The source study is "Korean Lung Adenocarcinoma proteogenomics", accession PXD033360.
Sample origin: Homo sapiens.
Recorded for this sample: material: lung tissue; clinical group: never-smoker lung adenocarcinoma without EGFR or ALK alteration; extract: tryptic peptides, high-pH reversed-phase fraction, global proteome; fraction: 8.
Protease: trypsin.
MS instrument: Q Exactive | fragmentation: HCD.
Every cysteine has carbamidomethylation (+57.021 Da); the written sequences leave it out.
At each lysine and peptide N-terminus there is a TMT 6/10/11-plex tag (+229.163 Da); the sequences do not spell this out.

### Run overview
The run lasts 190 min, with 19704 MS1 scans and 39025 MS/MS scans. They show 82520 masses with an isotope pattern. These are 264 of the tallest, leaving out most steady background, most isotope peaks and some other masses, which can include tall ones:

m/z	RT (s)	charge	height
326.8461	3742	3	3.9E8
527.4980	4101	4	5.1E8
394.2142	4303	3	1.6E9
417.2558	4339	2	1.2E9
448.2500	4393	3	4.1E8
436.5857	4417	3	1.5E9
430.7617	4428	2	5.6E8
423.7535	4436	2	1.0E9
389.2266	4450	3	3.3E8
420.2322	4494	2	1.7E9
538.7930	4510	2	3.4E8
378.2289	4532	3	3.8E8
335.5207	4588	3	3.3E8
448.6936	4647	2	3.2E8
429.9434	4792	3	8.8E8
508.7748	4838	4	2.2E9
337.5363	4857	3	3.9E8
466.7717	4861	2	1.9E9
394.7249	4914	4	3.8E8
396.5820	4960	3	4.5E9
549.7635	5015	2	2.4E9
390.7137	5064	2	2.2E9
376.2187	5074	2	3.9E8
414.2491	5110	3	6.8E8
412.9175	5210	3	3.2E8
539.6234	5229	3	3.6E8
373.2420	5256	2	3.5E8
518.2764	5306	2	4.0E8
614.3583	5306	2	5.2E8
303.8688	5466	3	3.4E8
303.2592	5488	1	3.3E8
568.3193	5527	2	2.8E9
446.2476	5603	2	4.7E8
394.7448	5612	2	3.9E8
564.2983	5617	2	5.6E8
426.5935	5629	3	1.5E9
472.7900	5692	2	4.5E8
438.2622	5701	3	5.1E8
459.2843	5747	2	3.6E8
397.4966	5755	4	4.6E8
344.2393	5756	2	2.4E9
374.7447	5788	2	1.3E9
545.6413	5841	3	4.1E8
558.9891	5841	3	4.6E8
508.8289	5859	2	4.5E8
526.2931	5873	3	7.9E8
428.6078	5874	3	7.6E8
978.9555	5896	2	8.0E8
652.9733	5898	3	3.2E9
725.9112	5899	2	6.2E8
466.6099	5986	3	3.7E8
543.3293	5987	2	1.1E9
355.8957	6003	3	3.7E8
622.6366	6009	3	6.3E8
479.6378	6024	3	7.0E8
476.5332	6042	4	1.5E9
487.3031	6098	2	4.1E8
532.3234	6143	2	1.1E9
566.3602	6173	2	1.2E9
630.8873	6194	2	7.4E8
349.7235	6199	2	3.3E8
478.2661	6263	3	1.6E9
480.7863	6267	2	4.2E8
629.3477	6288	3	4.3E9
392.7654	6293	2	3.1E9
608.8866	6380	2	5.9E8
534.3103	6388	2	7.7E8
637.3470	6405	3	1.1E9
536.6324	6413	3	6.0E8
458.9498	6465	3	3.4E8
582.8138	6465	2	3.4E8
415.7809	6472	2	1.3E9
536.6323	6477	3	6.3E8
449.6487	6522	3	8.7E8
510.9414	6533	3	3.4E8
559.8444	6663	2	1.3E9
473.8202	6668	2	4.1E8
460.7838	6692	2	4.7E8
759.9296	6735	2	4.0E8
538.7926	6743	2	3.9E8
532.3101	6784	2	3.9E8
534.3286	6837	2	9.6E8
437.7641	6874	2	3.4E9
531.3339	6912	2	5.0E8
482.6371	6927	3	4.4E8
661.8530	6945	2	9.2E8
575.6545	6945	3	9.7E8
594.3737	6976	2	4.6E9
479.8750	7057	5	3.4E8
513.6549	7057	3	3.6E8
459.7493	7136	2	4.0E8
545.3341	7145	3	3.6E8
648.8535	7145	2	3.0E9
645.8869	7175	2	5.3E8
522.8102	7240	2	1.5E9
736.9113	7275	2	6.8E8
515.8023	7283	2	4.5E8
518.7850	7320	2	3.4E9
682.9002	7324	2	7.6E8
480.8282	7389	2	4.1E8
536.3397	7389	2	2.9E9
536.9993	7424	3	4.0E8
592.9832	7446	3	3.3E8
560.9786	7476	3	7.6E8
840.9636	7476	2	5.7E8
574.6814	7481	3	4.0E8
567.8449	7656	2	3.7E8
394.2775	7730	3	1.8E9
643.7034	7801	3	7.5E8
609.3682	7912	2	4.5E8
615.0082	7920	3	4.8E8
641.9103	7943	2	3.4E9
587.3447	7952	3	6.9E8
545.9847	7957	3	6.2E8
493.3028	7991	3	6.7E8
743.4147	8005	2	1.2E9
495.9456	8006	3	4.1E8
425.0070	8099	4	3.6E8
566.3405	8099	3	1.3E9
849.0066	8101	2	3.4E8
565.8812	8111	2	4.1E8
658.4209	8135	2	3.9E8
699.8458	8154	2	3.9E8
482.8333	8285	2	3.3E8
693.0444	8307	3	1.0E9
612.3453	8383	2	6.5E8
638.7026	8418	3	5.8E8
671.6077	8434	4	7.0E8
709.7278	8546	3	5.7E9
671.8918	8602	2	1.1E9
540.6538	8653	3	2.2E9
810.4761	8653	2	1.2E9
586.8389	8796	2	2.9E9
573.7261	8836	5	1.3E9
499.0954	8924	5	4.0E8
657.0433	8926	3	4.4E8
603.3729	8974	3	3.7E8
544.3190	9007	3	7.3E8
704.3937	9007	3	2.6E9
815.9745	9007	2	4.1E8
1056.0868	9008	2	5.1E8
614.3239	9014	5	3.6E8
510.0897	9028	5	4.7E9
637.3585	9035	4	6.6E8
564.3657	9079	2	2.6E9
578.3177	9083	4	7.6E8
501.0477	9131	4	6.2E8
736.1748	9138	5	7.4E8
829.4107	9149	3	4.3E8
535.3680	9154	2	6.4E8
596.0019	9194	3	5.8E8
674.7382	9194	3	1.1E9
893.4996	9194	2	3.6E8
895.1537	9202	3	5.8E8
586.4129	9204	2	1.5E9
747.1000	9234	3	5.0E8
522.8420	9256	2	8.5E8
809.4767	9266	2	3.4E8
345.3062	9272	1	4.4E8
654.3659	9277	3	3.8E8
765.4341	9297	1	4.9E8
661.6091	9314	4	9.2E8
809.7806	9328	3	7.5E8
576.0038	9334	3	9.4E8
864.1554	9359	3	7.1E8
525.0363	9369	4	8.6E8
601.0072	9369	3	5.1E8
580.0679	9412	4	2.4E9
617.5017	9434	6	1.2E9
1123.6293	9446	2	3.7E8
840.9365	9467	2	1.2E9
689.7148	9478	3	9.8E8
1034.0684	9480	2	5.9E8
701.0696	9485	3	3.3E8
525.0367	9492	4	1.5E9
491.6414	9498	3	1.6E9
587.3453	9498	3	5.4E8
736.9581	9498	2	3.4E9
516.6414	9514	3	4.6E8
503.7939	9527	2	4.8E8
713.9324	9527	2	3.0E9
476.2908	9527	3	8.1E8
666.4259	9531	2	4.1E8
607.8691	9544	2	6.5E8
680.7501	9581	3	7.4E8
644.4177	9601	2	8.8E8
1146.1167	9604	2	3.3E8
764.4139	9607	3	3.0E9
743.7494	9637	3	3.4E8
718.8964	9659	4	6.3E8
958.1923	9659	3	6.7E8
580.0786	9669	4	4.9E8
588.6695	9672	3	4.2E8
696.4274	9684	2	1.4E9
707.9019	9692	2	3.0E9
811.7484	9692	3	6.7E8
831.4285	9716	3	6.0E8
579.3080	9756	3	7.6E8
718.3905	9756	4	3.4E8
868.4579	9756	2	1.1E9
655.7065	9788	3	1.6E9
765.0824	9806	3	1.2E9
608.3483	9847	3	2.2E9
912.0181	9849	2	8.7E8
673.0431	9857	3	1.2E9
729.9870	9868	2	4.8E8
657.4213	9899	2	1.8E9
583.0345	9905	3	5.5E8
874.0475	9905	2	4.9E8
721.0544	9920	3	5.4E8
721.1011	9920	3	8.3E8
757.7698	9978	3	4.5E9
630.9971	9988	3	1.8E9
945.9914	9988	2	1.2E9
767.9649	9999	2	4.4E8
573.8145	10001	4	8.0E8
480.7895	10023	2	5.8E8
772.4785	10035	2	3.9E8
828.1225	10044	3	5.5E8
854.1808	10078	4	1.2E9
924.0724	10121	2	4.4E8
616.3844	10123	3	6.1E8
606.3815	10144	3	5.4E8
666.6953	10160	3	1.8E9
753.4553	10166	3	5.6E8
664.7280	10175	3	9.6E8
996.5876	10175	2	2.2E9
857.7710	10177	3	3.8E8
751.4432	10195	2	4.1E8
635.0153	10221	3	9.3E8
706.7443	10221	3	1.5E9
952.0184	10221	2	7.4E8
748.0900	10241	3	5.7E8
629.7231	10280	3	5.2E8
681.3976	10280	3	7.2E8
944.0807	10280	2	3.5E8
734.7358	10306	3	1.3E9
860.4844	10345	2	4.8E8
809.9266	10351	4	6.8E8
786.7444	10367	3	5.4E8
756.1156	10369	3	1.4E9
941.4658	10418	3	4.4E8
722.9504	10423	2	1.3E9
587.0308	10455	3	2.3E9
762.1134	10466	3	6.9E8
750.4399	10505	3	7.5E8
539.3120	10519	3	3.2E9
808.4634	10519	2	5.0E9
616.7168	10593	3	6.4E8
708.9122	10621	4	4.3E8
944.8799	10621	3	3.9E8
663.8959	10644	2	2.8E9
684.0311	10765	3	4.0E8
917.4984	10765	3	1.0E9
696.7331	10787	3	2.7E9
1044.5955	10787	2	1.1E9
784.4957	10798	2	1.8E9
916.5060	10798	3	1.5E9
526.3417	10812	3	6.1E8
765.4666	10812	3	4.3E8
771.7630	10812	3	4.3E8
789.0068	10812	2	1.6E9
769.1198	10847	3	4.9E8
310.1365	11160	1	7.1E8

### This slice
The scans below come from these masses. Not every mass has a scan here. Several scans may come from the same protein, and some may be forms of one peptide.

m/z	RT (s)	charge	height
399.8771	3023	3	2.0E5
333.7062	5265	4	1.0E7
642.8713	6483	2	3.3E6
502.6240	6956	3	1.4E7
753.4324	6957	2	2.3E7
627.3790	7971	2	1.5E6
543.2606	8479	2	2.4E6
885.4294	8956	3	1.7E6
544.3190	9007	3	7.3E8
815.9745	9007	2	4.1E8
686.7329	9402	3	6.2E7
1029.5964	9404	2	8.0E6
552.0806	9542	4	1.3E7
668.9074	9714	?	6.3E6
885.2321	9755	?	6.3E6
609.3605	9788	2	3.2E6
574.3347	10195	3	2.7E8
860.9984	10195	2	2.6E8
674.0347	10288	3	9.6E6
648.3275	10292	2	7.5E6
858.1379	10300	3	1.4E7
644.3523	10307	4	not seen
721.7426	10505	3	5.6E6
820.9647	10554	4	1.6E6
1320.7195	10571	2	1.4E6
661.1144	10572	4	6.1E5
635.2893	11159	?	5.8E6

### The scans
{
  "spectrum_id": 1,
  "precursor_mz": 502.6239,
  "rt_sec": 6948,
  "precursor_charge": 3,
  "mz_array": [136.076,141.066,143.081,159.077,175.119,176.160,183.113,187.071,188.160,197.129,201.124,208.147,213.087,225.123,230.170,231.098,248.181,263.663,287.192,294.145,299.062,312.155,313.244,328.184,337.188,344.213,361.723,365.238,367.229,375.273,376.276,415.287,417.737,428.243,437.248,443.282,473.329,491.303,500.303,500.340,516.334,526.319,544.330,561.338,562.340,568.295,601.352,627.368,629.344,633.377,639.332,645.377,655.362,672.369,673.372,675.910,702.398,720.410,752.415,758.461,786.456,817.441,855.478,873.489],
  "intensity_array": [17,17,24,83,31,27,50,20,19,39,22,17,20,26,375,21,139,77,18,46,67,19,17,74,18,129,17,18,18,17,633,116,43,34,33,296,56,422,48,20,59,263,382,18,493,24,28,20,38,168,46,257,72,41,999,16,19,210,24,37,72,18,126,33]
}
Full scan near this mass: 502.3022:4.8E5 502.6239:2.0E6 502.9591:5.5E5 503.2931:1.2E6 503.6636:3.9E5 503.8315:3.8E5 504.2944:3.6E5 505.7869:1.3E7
Potential peptides:
1. GGVTEISAADK 99%
From: Xaa-Pro aminopeptidase 1 (XPNPEP1, Q9NQW7)
Annotated peaks: 673.372: b5; 376.276: y1; 562.340: y3; 491.303: y2; 544.330: b4; 230.170: tag ion; 443.282: b3; 526.319: b4-H2O; 645.377: a5; 720.410: y5; 633.377: y4; 344.213: b2; 855.478: b7-H2O; 415.287: a3; 159.077: internal SA; 786.456: b6; 655.362: b5-H2O; 516.334: a4; 183.113: internal VT-H2O; 758.461: a6; 873.489: b7; 143.081: internal AA; 201.124: internal VT; 231.098: internal TE; 213.087: internal TE-H2O; 187.071: internal AD; 702.398: y5-H2O; 287.192: b1; 141.066: internal SA-H2O

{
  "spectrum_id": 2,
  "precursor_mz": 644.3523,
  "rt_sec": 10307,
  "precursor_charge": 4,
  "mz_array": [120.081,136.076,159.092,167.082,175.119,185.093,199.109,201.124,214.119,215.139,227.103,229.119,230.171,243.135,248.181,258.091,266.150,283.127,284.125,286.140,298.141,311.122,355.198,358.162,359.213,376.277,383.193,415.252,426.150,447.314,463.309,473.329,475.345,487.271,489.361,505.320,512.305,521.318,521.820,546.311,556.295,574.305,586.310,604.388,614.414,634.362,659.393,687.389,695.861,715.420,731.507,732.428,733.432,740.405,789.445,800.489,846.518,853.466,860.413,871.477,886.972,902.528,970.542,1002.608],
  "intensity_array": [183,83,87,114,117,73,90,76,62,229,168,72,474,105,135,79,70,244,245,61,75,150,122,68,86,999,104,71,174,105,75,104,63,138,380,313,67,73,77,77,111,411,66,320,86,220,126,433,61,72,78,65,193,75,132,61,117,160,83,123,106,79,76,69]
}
Potential peptides:
1. EQSLPSVMGSVPEGVLEDIK via the M+2 peak 90%
From: Actin-related protein 10 (ACTR10, Q9NZ32)
Annotated peaks: 376.277: y1; 230.171: tag ion; 687.389: b4; 574.305: b3; 489.361: y2; 604.388: y3; 284.125: internal PEG; 215.139: internal LE-CO; 733.432: y4; 227.103: internal PE; 853.466: b6-H2O; 487.271: b2; 659.393: a4; 871.477: b6; 846.518: y5; 167.082: internal PS-H2O; 556.295: b3-H2O; 243.135: internal LE; 383.193: internal VPEG; 199.109: internal PE-CO; 359.213: b1; 546.311: a3; 201.124: internal SL; 970.542: b7; 185.093: internal PS; 715.420: y4-H2O; 229.119: internal DI; 415.252: y5-NH3 2+; 1002.608: y7; 358.162: internal LED; 286.140: internal EGV

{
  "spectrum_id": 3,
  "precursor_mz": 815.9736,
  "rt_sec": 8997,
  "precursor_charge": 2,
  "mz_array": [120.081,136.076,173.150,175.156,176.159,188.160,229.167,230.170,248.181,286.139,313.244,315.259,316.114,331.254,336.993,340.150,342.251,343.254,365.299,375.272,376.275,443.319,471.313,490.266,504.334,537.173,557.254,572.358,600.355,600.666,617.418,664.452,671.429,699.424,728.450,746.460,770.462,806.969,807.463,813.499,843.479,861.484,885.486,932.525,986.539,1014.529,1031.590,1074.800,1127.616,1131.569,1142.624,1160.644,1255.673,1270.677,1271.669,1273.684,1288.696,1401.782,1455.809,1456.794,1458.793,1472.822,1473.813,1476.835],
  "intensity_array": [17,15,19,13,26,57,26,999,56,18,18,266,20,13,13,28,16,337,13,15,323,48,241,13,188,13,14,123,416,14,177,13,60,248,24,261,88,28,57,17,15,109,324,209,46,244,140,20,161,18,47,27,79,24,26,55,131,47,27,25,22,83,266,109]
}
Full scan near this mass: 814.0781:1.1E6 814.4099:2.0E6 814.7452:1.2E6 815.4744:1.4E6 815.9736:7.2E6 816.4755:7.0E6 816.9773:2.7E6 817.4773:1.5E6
Potential peptides:
1. IQEVADELQK 99%
From: ADP-ribosylation factor 4 (ARF4, P18085)
Annotated peaks: 230.170: tag ion; 600.355: b3; 343.254: b1; 885.486: b6; 376.275: y1; 315.259: a1; 746.460: y4; 699.424: b4; 1014.529: b7; 471.313: b2; 932.525: y6; 504.334: y2; 617.418: y3; 1127.616: b8; 1031.590: y7; 1288.696: y9; 572.358: a3; 861.484: y5; 770.462: b5; 1255.673: b9; 671.429: a4; 807.463: parent-NH3 2+; 443.319: a2; 1142.624: y8-H2O; 986.539: a7; 806.969: parent-H2O 2+; 1160.644: y8; 1271.669: y9-NH3; 728.450: y4-H2O; 1270.677: y9-H2O; 316.114: internal ADE; 286.139: internal VAD; 843.479: y5-H2O

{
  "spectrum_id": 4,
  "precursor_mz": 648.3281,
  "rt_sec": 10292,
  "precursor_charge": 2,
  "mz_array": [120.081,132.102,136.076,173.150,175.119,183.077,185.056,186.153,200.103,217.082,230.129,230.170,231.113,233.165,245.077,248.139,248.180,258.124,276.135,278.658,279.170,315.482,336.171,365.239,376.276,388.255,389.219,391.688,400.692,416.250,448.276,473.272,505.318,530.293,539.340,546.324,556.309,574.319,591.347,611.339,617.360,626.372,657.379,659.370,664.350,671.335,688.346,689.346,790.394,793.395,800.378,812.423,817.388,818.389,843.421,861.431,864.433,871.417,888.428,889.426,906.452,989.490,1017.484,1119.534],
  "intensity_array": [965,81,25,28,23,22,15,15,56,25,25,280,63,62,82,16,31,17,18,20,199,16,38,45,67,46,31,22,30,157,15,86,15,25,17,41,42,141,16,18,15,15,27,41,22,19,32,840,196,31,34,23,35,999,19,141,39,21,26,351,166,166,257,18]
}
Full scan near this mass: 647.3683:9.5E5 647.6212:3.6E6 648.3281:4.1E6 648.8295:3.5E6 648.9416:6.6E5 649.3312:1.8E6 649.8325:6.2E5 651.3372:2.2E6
Potential peptides:
1. WGTDEAQFI 99%
From: Annexin A6 (ANXA6, P08133)
Annotated peaks: 818.389: b5; 120.081: imm(F); 689.346: b4; 889.426: b6; 230.170: tag ion; 1017.484: b7; 279.170: y2; 790.394: a5; 989.490: a7; 416.250: b1; 574.319: b3; 861.431: a6; 473.272: b2; 245.077: internal DE; 132.102: y1; 200.103: internal AQ; 388.255: a1; 556.309: b3-H2O; 546.324: a3; 800.378: b5-H2O; 389.219: y3-H2O; 217.082: internal TD; 871.417: b6-H2O; 671.335: b4-H2O; 276.135: internal QF; 248.139: internal QF-CO

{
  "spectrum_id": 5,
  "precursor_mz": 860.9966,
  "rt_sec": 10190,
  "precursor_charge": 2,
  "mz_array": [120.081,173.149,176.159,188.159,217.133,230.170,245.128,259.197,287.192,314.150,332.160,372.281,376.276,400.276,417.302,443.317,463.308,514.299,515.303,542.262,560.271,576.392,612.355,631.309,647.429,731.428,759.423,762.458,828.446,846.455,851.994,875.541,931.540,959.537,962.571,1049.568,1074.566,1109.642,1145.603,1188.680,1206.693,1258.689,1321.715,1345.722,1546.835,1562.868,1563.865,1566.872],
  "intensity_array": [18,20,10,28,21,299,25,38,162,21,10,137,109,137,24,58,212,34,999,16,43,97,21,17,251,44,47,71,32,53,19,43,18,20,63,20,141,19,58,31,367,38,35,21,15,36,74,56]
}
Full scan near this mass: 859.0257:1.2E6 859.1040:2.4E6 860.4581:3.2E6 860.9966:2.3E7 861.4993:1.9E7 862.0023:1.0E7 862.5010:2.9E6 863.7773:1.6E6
Potential peptides:
1. GIDPFSLDALSK 99%
From: T-complex protein 1 subunit zeta (CCT6A, P40227)
Annotated peaks: 515.303: b3; 1206.693: y9; 230.170: tag ion; 647.429: y4; 463.308: y2; 287.192: b1; 1074.566: b8; 372.281: a2; 400.276: b2; 376.276: y1; 576.392: y3; 762.458: y5; 962.571: y7; 1145.603: b9; 846.455: b6; 759.423: b5; 731.428: a5; 560.271: internal PFSLD; 875.541: y6; 1258.689: b10; 259.197: a1; 1321.715: y10; 828.446: b6-H2O; 1188.680: y9-H2O; 245.128: internal PF; 1345.722: b11; 612.355: b4; 314.150: internal PFS-H2O; 217.133: internal PF-CO; 959.537: b7; 851.994: parent-H2O 2+; 1109.642: y8; 931.540: a7; 120.081: imm(F); 631.309: internal PFSLDA; 332.160: internal PFS

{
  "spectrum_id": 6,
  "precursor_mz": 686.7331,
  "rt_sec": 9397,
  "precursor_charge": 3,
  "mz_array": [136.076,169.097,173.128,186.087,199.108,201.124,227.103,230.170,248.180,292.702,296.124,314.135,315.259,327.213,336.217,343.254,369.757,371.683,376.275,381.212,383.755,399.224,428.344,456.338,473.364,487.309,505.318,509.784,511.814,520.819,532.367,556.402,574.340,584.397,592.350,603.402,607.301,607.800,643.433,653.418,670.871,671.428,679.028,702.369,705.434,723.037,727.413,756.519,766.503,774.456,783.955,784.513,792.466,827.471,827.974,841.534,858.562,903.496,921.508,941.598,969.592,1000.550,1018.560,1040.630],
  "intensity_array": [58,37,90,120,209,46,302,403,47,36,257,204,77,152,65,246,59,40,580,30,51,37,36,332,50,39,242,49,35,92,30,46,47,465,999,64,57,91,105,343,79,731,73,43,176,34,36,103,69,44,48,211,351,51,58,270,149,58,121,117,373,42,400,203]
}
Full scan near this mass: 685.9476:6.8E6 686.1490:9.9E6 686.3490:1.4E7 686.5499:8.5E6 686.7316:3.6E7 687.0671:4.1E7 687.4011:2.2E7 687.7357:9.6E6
Potential peptides:
1. LLQSIGQAPESISEK 99%
From: NEDD8-activating enzyme E1 regulatory subunit (NAE1, Q13564)
Annotated peaks: 592.350: y3; 671.428: b4; 376.275: y1; 584.397: b3; 230.170: tag ion; 1018.560: y7; 969.592: b7; 792.466: y5; 653.418: b4-H2O; 456.338: b2; 227.103: internal PE; 841.534: b6; 296.124: internal PES-H2O; 343.254: b1; 505.318: y2; 784.513: b5; 199.108: internal PE-CO; 314.135: internal PES; 1040.630: b8; 705.434: y4; 921.508: y6; 186.087: internal GQ; 941.598: a7; 643.433: a4; 756.519: a5; 173.128: internal SI-CO; 315.259: a1; 766.503: b5-H2O; 903.496: y6-H2O; 509.784: y7 2+; 574.340: y3-H2O; 201.124: internal SI; 556.402: a3; 774.456: y5-H2O; 1000.550: y7-H2O; 487.309: y2-H2O; 169.097: internal AP; 428.344: a2

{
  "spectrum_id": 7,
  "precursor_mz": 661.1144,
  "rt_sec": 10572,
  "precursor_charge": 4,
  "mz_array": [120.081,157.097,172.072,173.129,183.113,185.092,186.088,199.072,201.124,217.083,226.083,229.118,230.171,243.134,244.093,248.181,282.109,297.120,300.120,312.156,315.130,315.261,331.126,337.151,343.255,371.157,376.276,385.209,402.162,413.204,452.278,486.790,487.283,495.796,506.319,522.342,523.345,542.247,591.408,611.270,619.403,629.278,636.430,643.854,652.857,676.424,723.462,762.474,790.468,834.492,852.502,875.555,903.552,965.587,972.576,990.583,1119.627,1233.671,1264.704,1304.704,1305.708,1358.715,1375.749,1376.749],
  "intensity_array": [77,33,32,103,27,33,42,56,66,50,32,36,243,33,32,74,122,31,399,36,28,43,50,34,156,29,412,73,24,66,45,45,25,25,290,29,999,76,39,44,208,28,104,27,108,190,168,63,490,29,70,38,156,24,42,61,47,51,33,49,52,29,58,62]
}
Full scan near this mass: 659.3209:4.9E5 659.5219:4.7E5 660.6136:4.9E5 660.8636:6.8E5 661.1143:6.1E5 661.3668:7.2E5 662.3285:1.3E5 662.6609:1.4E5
Potential peptides:
1. LYIGNLSENAAPSDLESIFK via the M+2 peak 99%
From: Insulin-like growth factor 2 mRNA-binding protein 3 (IGF2BP3, O00425)
Annotated peaks: 523.345: y2; 790.468: b5; 376.276: y1; 300.120: internal PSD; 506.319: b2; 230.171: tag ion; 619.403: b3; 676.424: b4; 723.462: y4; 903.552: b6; 343.255: b1; 282.109: internal PSD-H2O; 636.430: y3; 173.129: internal LS-CO; 120.081: imm(F); 542.247: internal PSDLE; 852.502: y5; 413.204: internal PSDL; 201.124: internal LS; 762.474: a5; 1376.749: b11 13C; 990.583: b7; 1375.749: b11; 199.072: internal SE-H2O; 1305.708: b10 13C; 1233.671: b9; 217.083: internal SE; 331.126: internal SEN; 1304.704: b10; 1119.627: b8; 315.261: a1; 972.576: b7-H2O; 186.088: internal NA; 591.408: a3; 875.555: a6; 229.118: internal DL; 1264.704: y9; 185.092: internal PS; 157.097: internal PS-CO; 243.134: internal LE; 244.093: internal EN; 172.072: internal GN; 226.083: internal EN-H2O; 297.120: internal ENA-H2O; 834.492: y5-H2O; 1358.715: b11-NH3; 371.157: internal APSD; 629.278: internal PSDLES; 315.130: internal ENA; 183.113: internal LS-H2O; 965.587: y6; 402.162: internal SENA

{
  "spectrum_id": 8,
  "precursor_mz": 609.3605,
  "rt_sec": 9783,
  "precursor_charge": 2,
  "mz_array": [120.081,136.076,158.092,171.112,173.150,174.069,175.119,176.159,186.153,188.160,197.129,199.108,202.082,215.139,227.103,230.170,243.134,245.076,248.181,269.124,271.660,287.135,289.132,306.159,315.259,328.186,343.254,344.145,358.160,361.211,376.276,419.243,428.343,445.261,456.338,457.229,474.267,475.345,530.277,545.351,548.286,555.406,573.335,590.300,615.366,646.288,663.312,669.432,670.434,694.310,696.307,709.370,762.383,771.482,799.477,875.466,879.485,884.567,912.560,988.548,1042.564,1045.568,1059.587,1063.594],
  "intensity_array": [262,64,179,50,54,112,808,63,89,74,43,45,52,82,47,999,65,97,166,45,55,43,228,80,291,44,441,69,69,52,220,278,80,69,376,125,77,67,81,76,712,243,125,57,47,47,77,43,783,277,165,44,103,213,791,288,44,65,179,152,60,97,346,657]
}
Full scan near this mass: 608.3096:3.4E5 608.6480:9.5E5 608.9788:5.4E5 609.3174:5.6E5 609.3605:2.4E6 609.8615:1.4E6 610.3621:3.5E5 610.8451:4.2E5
Potential peptides:
1. LLVDEIMR 99%
From: T-complex protein 1 subunit zeta (CCT6A, P40227) (or a close relative)
Annotated peaks: 230.170: tag ion; 175.119: y1; 799.477: b5; 670.434: b4; 548.286: y4; 343.254: b1; 456.338: b2; 315.259: a1; 875.466: y7; 419.243: y3; 555.406: b3; 289.132: y2-NH3; 771.482: a5; 158.092: y1-NH3; 912.560: b6; 457.229: internal LVDE; 762.383: y6; 245.076: internal DE; 215.139: internal EI-CO; 530.277: y4-H2O; 428.343: a2; 306.159: y2; 663.312: y5; 344.145: internal VDE; 358.160: internal DEI; 884.567: a6; 243.134: internal EI; 646.288: y5-NH3; 328.186: internal LVD

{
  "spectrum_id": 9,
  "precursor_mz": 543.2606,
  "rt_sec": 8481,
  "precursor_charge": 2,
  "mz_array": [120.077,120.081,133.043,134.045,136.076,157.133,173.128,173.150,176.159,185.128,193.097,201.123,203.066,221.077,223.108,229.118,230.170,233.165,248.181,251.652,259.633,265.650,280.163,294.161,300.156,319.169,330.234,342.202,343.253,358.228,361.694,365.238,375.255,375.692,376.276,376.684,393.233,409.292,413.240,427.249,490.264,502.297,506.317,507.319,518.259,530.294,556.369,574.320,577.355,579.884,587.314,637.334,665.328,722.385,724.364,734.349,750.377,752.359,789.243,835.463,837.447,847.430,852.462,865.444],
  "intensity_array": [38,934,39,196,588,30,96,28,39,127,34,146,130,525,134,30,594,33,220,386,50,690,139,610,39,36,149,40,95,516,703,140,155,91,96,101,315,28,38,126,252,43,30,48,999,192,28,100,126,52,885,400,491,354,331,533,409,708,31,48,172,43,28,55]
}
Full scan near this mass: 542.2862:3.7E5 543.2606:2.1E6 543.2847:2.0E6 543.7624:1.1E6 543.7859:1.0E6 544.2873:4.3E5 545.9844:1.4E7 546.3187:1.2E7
Potential peptides:
1. QCFSLSD 99%
From: Prolyl endopeptidase FAP (FAP, Q12884)
Annotated peaks: 518.259: b2; 120.081: imm(F); 752.359: b4; 230.170: tag ion; 734.349: b4-H2O; 221.077: y2; 358.228: b1; 665.328: b3; 637.334: a3; 724.364: a4; 490.264: a2; 134.045: y1; 837.447: a5; 330.234: a1; 203.066: y2-H2O; 865.444: b5; 847.430: b5-H2O; 133.043: imm(C(cam))

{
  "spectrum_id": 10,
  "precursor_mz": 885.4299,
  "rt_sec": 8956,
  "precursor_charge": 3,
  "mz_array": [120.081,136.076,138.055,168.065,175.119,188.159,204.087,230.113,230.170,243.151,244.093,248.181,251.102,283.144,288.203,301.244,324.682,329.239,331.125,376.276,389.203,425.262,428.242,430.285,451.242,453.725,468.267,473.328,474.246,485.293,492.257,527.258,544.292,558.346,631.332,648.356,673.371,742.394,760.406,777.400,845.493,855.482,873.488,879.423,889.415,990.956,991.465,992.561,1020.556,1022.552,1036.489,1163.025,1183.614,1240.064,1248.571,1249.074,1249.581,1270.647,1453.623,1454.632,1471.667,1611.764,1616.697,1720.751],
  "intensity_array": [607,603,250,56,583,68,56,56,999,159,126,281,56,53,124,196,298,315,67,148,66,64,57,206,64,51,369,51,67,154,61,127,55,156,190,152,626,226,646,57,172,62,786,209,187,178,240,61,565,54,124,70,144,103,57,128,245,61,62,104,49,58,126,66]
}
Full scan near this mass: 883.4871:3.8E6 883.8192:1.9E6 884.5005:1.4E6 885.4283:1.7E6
Potential peptides:
1. VTQDSLFYSSNEFEEYPGRR via the M+1 peak 99%
From: Prolyl endopeptidase FAP (FAP, Q12884)
Annotated peaks: 230.170: tag ion; 873.488: b6; 760.406: b5; 673.371: b4; 120.081: imm(F); 136.076: imm(Y); 175.119: y1; 1020.556: b7; 468.267: y4-NH3; 329.239: b1; 324.682: y5 2+; 991.465: y16 2+ 13C; 742.394: b5-H2O; 879.423: parent-NH3 3+; 430.285: b2; 301.244: a1; 631.332: y5-NH3; 889.415: y7-NH3; 990.956: y16 2+; 845.493: a6; 243.151: y4 2+; 558.346: b3; 485.293: y4; 648.356: y5; 1183.614: b8; 527.258: y8 2+; 244.093: internal QD; 1616.697: y13-NH3; 1036.489: y8-NH3; 1454.632: y12-NH3 13C; 1163.025: y19 2+; 331.125: internal QDS; 474.246: internal YPGR; 389.203: y6 2+; 1453.623: y12-NH3; 855.482: b6-H2O; 992.561: a7; 1270.647: b9; 777.400: y6; 251.102: internal YS; 230.113: internal TQ; 453.725: y7 2+

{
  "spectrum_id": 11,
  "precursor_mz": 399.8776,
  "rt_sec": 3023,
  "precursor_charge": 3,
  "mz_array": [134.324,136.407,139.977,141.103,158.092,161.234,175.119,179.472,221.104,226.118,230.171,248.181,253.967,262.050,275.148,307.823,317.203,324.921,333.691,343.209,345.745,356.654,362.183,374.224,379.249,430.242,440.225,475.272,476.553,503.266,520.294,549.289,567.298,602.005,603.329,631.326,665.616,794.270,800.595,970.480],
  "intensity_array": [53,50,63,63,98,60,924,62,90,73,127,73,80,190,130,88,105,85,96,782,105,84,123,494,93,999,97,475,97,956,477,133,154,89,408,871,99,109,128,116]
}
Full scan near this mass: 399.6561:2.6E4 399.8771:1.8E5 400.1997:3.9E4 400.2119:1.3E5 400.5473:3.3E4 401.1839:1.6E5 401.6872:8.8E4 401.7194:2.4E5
Potential peptides:
1. SGEQHSPAR 98%
From: Coiled-coil domain-containing protein 92 (CCDC92, Q53HC0)
Annotated peaks: 430.242: y4; 503.266: b3; 175.119: y1; 631.326: b4; 343.209: y3; 374.224: b2; 475.272: a3; 603.329: a4; 567.298: y5; 549.289: y5-H2O; 275.148: y5-H2O 2+; 230.171: tag ion; 317.203: b1; 158.092: y1-NH3

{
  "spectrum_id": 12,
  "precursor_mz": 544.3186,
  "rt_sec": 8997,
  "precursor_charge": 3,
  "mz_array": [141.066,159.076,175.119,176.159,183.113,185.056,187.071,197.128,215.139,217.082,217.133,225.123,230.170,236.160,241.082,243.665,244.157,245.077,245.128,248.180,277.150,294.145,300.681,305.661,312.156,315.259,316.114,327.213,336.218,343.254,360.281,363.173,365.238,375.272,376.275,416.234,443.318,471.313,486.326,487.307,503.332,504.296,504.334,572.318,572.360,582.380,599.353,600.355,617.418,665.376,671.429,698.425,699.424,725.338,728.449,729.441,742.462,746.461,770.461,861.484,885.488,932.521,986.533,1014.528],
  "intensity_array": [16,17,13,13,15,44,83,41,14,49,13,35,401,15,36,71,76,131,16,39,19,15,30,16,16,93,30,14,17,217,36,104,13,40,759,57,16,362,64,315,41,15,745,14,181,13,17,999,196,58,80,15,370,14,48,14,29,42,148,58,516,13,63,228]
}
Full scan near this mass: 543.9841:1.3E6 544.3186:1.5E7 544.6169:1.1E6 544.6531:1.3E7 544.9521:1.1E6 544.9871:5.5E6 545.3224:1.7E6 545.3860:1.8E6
Same neutral mass as scan 3, at another charge and at about the same time. The peaks in common include scan 3's b6, b7, y1, y2, y3, y4, y5 and y6.
Potential peptides:
1. IQEVADELQK 99%
From: ADP-ribosylation factor 4 (ARF4, P18085)
Annotated peaks: 600.355: b3; 376.275: y1; 504.334: y2; 885.488: b6; 230.170: tag ion; 699.424: b4; 471.313: b2; 487.307: y2-NH3; 1014.528: b7; 343.254: b1; 617.418: y3; 572.360: a3; 770.461: b5; 245.077: internal DE; 315.259: a1; 187.071: internal AD; 671.429: a4; 244.157: y2-NH3 2+; 486.326: y2-H2O; 986.533: a7; 861.484: y5; 217.082: internal DE-CO; 728.449: y4-H2O; 746.461: y4; 316.114: internal ADE; 742.462: a5; 159.076: internal AD-CO; 443.318: a2; 729.441: y4-NH3; 932.521: y6

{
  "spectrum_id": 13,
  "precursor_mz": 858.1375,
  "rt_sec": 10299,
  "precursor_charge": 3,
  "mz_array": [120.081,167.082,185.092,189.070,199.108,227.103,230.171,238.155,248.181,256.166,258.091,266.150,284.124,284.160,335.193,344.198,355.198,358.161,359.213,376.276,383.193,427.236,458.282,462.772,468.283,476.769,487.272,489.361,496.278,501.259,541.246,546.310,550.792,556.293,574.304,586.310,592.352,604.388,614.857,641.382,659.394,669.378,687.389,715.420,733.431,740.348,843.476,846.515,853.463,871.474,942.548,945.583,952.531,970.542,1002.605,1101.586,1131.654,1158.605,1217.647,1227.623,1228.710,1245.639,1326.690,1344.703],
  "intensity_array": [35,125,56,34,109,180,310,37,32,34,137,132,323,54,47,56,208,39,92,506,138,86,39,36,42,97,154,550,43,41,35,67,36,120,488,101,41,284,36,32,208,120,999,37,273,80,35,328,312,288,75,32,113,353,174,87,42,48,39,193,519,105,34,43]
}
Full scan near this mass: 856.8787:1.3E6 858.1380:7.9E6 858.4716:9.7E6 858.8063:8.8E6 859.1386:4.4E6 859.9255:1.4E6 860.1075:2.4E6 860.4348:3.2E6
Potential peptides:
1. EQSLPSVMGSVPEGVLEDIK 99%
From: Actin-related protein 10 (ACTR10, Q9NZ32)
Annotated peaks: 687.389: b4; 489.361: y2; 1228.710: y9; 376.276: y1; 574.304: b3; 970.542: b7; 846.515: y5; 284.124: internal PEG; 853.463: b6-H2O; 230.171: tag ion; 871.474: b6; 604.388: y3; 733.431: y4; 659.394: a4; 1227.623: b10-H2O; 227.103: internal PE; 1002.605: y7; 487.272: b2; 383.193: internal VPEG; 266.150: internal PSV-H2O; 167.082: internal PS-H2O; 669.378: b4-H2O; 556.293: b3-H2O; 952.531: b7-H2O; 199.108: internal PE-CO; 1245.639: b10; 359.213: b1; 1101.586: b8; 942.548: a7; 546.310: a3; 185.092: internal PS; 284.160: internal PSV; 1158.605: b9; 1344.703: b11; 496.278: internal PEGVL; 1131.654: y8; 358.161: internal LED; 1217.647: a10; 715.420: y4-H2O; 614.857: y9 2+; 843.476: a6; 1326.690: b11-H2O; 189.070: internal MG; 945.583: y6

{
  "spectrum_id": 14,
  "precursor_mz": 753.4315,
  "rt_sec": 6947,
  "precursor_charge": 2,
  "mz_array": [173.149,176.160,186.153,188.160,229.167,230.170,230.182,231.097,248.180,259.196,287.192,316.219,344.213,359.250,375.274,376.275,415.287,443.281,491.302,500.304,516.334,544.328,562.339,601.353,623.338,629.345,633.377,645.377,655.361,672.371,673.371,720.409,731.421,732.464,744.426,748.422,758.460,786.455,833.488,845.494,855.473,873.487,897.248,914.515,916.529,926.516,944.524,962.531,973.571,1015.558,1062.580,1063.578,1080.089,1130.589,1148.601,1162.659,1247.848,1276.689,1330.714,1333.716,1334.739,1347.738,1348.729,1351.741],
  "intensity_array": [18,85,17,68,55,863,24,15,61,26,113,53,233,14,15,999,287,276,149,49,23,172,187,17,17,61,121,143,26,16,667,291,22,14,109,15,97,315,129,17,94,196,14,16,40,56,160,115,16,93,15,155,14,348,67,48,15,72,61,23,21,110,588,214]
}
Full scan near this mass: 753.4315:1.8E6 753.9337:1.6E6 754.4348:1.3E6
The same neutral mass as scan 1, in a different charge state and at about the same time. The peaks in common include that scan's b5, b6, b7, y1, y2, y3, y4 and y5.
Potential peptides:
1. GGVTEISAADK 99%
From: Xaa-Pro aminopeptidase 1 (XPNPEP1, Q9NQW7)
Annotated peaks: 376.275: y1; 230.170: tag ion; 673.371: b5; 1130.589: b10; 786.455: b6; 720.409: y5; 415.287: a3; 443.281: b3; 344.213: b2; 873.487: b7; 562.339: y3; 544.328: b4; 944.524: b8; 1063.578: y8; 491.302: y2; 645.377: a5; 833.488: y6; 633.377: y4; 962.531: y7; 287.192: b1; 744.426: parent-H2O 2+; 758.460: a6; 855.473: b7-H2O; 1015.558: b9; 926.516: b8-H2O; 316.219: a2; 1162.659: y9; 916.529: a8; 655.361: b5-H2O; 259.196: a1; 516.334: a4; 845.494: a7; 231.097: internal TE; 359.250: y1-NH3

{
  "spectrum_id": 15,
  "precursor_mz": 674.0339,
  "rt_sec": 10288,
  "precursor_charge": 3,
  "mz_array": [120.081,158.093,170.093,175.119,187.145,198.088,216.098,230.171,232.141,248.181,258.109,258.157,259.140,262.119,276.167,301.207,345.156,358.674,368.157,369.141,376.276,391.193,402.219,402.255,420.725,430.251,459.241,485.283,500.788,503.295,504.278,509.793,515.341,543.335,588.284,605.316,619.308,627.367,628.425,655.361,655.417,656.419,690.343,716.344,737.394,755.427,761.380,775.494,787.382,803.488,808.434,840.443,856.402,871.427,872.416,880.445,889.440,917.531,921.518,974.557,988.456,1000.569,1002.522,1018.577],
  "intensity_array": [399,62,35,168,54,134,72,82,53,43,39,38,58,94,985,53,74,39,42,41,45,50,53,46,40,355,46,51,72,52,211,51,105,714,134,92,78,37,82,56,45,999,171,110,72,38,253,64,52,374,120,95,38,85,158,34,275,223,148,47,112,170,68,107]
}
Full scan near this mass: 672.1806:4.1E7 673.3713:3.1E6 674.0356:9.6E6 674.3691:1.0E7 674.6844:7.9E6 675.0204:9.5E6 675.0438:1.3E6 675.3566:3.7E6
Potential peptides:
1. AELLFNTIQAADIDTR 99%
From: Actin-related protein 2 (ACTR2, P61160)
Annotated peaks: 656.419: b4; 276.167: y2; 543.335: b3; 120.081: imm(F); 803.488: b5; 430.251: b2; 889.440: y8; 761.380: y7; 917.531: b6; 504.278: y4; 690.343: y6; 1000.569: b7-H2O; 175.119: y1; 872.416: y8-NH3; 198.088: internal NT-H2O; 1018.577: b7; 515.341: a3; 262.119: internal FN; 871.427: y8-H2O; 628.425: a4; 230.171: tag ion; 619.308: y5; 216.098: internal NT; 1002.522: y9; 775.494: a5; 158.093: y1-NH3; 259.140: y2-NH3; 301.207: b1; 391.193: y3; 402.255: a2; 258.109: internal AAD; 258.157: y2-H2O

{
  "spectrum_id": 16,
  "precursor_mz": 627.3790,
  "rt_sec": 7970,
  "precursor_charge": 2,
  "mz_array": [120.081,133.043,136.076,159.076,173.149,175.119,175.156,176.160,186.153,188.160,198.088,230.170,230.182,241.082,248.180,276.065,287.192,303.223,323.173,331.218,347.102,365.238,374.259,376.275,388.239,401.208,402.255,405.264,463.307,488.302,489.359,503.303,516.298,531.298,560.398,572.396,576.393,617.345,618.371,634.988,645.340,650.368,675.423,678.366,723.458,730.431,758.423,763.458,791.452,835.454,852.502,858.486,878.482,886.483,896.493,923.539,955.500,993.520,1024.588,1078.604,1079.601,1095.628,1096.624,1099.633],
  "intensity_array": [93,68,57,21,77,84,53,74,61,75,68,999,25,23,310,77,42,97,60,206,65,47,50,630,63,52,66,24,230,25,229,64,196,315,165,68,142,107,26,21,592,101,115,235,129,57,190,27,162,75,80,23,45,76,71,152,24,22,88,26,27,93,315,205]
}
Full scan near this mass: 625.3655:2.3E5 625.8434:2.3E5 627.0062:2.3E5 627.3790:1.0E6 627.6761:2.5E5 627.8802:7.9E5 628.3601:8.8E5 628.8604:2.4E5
Potential peptides:
1. TAEFLSK 99%
From: Epithelial-stromal interaction protein 1 (EPSTI1, Q96J88)
Annotated peaks: 230.170: tag ion; 376.275: y1; 531.298: b3; 678.366: b4; 463.307: y2; 331.218: b1; 791.452: b5; 923.539: y6; 576.393: y3; 723.458: y4; 650.368: a4; 303.223: a1; 120.081: imm(F); 852.502: y5; 402.255: b2; 503.303: a3; 374.259: a2; 878.482: b6; 763.458: a5; 618.371: parent-H2O 2+
Likely also present: TGQELQSACDALK/3 at m/z 627.01, with 388.239: b2; 489.359: y2; 516.298: b3; 560.398: y3; 645.340: b4; 675.423: y4; 758.423: b5; 835.454: y5; 886.483: b6; 993.520: y7

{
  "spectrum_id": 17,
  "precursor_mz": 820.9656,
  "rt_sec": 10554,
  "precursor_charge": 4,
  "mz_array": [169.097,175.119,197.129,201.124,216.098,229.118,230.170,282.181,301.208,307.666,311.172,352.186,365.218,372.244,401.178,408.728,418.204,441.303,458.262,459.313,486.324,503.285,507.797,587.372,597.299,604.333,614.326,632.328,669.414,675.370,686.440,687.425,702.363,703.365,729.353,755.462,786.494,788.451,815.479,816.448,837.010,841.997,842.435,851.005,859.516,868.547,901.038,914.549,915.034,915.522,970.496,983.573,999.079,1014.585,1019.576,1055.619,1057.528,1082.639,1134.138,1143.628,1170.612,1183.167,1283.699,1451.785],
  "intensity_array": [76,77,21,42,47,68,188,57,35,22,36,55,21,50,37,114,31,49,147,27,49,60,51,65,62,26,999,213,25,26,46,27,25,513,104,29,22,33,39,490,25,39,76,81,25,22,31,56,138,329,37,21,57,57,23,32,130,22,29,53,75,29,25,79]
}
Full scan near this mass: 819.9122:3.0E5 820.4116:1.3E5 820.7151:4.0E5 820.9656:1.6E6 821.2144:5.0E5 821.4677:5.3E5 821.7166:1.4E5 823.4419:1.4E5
Potential peptides:
1. AAMEALVVEVTKQPAIISQLDPVNER via the M+1 peak 99%
From: ATP-dependent RNA helicase A (DHX9, Q08211)
Annotated peaks: 614.326: y5; 703.365: b5; 816.448: b6; 915.522: b7; 632.328: b4; 230.170: tag ion; 915.034: b13 2+; 1057.528: y9; 729.353: y6; 851.005: b12 2+; 1451.785: y13; 175.119: y1; 842.435: y7; 169.097: internal PA; 1170.612: y10; 229.118: internal VE; 587.372: internal TKQ; 597.299: y5-NH3; 503.285: b3; 999.079: b15 2+; 282.181: internal PAI; 1014.585: b8; 1143.628: b9; 372.244: b2; 441.303: internal TK-H2O; 486.324: internal KQ; 216.098: internal SQ; 686.440: internal VTKQ; 201.124: internal VT; 841.997: b12-H2O 2+; 401.178: y3-NH3; 970.496: y8; 311.172: internal PVN; 301.208: b1; 788.451: a6; 1055.619: b16 2+; 418.204: y3; 1183.167: y19 2+; 687.425: internal EVTK; 459.313: internal TK; 604.333: a4; 675.370: a5; 1283.699: y11; 1019.576: y16 2+; 307.666: y5 2+; 197.129: internal PV

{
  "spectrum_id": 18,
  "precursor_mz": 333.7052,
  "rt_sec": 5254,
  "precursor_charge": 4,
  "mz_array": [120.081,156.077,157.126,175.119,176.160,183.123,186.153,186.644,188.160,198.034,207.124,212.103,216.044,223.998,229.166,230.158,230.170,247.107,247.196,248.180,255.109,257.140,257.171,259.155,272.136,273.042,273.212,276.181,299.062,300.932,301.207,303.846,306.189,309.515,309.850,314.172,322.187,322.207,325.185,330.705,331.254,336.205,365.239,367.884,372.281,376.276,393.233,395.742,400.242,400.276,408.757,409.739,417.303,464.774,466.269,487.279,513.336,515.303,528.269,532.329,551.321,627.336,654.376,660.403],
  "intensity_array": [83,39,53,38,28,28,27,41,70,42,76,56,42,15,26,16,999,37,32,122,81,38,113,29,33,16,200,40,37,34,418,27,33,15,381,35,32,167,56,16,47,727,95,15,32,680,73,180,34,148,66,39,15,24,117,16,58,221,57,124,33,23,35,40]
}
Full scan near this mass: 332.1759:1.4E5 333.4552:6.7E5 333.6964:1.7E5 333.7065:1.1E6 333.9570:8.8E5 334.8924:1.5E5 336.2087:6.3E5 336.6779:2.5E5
Potential peptides:
1. AVDRFHK via the M+1 peak 99%
From: NEDD8-activating enzyme E1 regulatory subunit (NAE1, Q13564)
Annotated peaks: 230.170: tag ion; 336.205: b4 2+; 376.276: y1; 301.207: b1; 515.303: b3; 273.212: a1; 400.276: b2; 466.269: y5 2+; 257.171: y2 2+; 120.081: imm(F); 408.757: y4 2+; 513.336: y2; 660.403: y3; 409.739: b5 2+; 654.376: b4-NH3; 400.242: y4-NH3 2+; 272.136: internal DR; 372.281: a2; 330.705: y3 2+

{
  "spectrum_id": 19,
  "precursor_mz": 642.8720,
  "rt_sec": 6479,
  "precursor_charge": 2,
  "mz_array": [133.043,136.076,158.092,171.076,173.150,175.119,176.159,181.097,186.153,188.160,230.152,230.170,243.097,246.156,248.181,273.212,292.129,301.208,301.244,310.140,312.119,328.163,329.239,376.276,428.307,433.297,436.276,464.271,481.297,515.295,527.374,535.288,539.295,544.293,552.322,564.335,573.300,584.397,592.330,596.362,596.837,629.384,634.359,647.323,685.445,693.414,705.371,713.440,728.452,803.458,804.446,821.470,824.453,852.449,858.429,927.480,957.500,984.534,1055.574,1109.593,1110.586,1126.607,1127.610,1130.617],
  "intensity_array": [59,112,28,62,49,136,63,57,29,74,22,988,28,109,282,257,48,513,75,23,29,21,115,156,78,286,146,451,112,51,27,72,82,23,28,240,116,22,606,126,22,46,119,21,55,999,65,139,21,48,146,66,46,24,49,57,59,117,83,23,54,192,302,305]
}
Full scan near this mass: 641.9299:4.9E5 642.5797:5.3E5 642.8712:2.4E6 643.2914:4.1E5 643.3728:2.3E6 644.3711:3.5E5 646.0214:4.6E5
Potential peptides:
1. AYQPYGK 99%
From: Protein kinase C beta type (PRKCB, P05771) (or a close relative)
Annotated peaks: 693.414: y4; 230.170: tag ion; 592.330: b3; 301.208: b1; 464.271: b2; 433.297: y2; 273.212: a1; 564.335: a3; 376.276: y1; 804.446: y5-NH3; 436.276: a2; 596.362: y3; 634.359: parent-NH3 2+; 984.534: y6; 136.076: imm(Y); 821.470: y5; 292.129: internal YQ; 824.453: a5; 852.449: b5

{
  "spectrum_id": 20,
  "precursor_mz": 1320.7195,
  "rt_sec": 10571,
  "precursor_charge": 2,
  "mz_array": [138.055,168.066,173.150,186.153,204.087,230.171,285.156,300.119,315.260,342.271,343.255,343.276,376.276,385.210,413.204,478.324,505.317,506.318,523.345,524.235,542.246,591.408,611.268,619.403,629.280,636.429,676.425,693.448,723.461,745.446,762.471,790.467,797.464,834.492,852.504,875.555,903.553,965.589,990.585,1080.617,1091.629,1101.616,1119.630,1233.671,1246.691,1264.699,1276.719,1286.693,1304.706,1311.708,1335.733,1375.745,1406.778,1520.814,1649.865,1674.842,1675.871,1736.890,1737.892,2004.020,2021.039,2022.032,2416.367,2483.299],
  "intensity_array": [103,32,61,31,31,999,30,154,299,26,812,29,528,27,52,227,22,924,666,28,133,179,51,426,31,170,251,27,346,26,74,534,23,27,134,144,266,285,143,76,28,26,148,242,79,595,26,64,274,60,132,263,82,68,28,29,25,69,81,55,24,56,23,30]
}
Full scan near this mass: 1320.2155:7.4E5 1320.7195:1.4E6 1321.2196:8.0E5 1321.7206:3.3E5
Potential peptides:
1. LYIGNLSENAAPSDLESIFK via the M+1 peak 99%
From: Insulin-like growth factor 2 mRNA-binding protein 3 (IGF2BP3, O00425)
Annotated peaks: 230.171: tag ion; 506.318: b2; 343.255: b1; 523.345: y2; 1264.699: y9; 790.467: b5; 376.276: y1; 619.403: b3; 723.461: y4; 315.260: a1; 965.589: y6; 1304.706: b10; 903.553: b6; 1375.745: b11; 676.425: b4; 1233.671: b9; 478.324: a2; 591.408: a3; 636.429: y3; 300.119: internal PSD; 1119.630: b8; 875.555: a6; 990.585: b7; 852.504: y5; 542.246: internal PSDLE; 1335.733: y10; 1406.778: y11; 1737.892: y14 13C; 1246.691: y9-H2O; 1080.617: y7; 762.471: a5; 1736.890: y14; 1520.814: y12; 1286.693: b10-H2O; 1311.708: parent-NH3 2+; 2022.032: y17 13C; 2004.020: b17; 413.204: internal PSDL; 629.280: internal PSDLES; 285.156: internal IGN; 1674.842: b14; 1649.865: y13; 1091.629: a8; 834.492: y5-H2O; 1276.719: a10; 1101.616: b8-H2O; 2021.039: y17

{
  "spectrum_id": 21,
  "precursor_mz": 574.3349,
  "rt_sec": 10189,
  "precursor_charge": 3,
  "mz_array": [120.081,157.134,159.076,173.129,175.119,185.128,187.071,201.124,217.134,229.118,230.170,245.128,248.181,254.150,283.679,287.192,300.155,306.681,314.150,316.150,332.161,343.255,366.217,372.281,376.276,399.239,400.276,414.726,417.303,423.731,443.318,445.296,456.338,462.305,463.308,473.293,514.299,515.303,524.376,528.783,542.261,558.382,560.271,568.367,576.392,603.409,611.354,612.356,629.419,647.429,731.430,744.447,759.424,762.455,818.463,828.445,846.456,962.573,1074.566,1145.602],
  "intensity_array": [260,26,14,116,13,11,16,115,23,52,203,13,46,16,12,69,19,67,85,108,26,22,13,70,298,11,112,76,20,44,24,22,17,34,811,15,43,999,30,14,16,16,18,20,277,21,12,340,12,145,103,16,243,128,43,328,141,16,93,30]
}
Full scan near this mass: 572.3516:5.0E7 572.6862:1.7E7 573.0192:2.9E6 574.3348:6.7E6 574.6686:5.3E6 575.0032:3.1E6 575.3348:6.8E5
Same neutral mass as scan 5, in a different charge state and at about the same time. The peaks in common include that scan's b8, b9, y1, y2, y3, y4, y5 and y7.
Potential peptides:
1. GIDPFSLDALSK 99%
From: T-complex protein 1 subunit zeta (CCT6A, P40227)
Annotated peaks: 515.303: b3; 463.308: y2; 612.356: b4; 828.445: b6-H2O; 376.276: y1; 576.392: y3; 120.081: imm(F); 759.424: b5; 230.170: tag ion; 647.429: y4; 846.456: b6; 762.455: y5; 173.129: internal SL-CO; 201.124: internal SL; 400.276: b2; 316.150: internal SLD; 731.430: a5; 1074.566: b8; 314.150: internal PFS-H2O; 372.281: a2; 287.192: b1; 229.118: internal ID; 818.463: a6; 1145.602: b9; 332.161: internal PFS; 157.134: internal AL-CO; 217.134: internal PF-CO; 445.296: y2-H2O; 300.155: internal LDA; 560.271: internal PFSLD; 558.382: y3-H2O; 962.573: y7; 744.447: y5-H2O; 187.071: internal DA; 159.076: internal DA-CO; 245.128: internal PF; 629.419: y4-H2O; 185.128: internal AL

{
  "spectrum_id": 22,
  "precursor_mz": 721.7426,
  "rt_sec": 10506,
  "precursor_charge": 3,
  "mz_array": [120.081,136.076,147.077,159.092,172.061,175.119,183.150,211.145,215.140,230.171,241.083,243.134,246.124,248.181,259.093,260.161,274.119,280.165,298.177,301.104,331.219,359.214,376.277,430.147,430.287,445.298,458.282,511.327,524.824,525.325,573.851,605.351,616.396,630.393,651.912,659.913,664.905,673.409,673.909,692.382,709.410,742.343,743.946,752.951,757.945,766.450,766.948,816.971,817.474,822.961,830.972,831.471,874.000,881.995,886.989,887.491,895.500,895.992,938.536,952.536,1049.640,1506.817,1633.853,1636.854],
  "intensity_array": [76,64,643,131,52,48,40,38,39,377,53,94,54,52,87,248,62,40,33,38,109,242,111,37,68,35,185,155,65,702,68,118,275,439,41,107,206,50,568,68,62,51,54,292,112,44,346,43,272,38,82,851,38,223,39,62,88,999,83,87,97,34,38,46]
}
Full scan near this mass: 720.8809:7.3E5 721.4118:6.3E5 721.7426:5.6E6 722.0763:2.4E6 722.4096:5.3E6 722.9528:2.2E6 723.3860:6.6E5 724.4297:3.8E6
Potential peptides:
1. EVFSKPISWEELLQ 99%
From: Striatin-interacting protein 1 (STRIP1, Q5VSL9)
Annotated peaks: 895.992: b11 2+; 831.471: b10 2+; 525.325: b5 2+; 147.077: y1; 673.909: b8 2+; 630.393: b7 2+; 230.171: tag ion; 766.948: b9 2+; 260.161: y2; 359.214: b1; 664.905: b8-H2O 2+; 458.282: b2; 159.092: imm(W); 605.351: b3; 757.945: b9-H2O 2+; 331.219: a1; 1049.640: b5; 243.134: y2-NH3; 952.536: b12 2+; 259.093: internal EE; 120.081: imm(F); 430.287: a2; 692.382: b4; 573.851: b6 2+; 274.119: internal SW; 887.491: b11-H2O 2+ 13C; 246.124: internal SW-CO; 241.083: internal EE-H2O; 742.343: internal PISWEE; 280.165: internal PIS-H2O; 183.150: internal PI-CO; 886.989: b11-H2O 2+; 822.961: b10-NH3 2+; 211.145: internal PI; 445.298: internal SK; 298.177: internal PIS

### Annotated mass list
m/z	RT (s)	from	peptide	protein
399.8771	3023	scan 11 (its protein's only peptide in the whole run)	SGEQHSPAR	CCDC92 (rests on one peptide)
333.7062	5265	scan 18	AVDRFHK via the M+1 peak	NAE1
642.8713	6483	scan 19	AYQPYGK	PRKCB (or a close relative)
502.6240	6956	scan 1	GGVTEISAADK	XPNPEP1
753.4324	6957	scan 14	GGVTEISAADK	XPNPEP1
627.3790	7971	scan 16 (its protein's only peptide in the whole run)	TAEFLSK	EPSTI1 (rests on one peptide)
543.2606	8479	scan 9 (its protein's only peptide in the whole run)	QCFSLSD	FAP (rests on one peptide)
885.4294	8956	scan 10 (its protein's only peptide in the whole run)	VTQDSLFYSSNEFEEYPGRR via the M+1 peak	FAP (rests on one peptide)
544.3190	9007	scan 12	IQEVADELQK	ARF4
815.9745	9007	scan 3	IQEVADELQK	ARF4
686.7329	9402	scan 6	LLQSIGQAPESISEK	NAE1
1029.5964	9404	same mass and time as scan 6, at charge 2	LLQSIGQAPESISEK	NAE1
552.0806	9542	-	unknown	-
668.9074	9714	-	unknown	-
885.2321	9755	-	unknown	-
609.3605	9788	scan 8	LLVDEIMR	CCT6A (or a close relative)
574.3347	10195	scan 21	GIDPFSLDALSK	CCT6A
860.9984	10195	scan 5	GIDPFSLDALSK	CCT6A
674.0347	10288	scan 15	AELLFNTIQAADIDTR	ACTR2
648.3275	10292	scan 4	WGTDEAQFI	ANXA6
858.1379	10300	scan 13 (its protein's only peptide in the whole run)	EQSLPSVMGSVPEGVLEDIK	ACTR10 (rests on one peptide)
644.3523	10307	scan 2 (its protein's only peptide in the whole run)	EQSLPSVMGSVPEGVLEDIK via the M+2 peak	ACTR10 (rests on one peptide)
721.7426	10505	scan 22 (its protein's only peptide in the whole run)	EVFSKPISWEELLQ	STRIP1 (rests on one peptide)
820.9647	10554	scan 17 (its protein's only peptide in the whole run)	AAMEALVVEVTKQPAIISQLDPVNER via the M+1 peak	DHX9 (rests on one peptide)
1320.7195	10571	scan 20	LYIGNLSENAAPSDLESIFK via the M+1 peak	IGF2BP3
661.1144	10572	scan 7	LYIGNLSENAAPSDLESIFK via the M+2 peak	IGF2BP3
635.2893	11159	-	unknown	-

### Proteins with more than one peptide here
- Scans 5, 8 and 21: 2 peptides of T-complex protein 1 subunit zeta (CCT6A, P40227). These scans cover residues 296-307 and 516-523 of its 531 residues. 1 of the peptides could also come from a close relative.
- Scans 6 and 18: 2 peptides of NEDD8-activating enzyme E1 regulatory subunit (NAE1, Q13564). These scans cover residues 364-378 and 431-437 of its 534 residues.
- Scans 9 and 10: 2 peptides of Prolyl endopeptidase FAP (FAP, Q12884). These scans cover residues 403-422 and 754-760 of its 760 residues.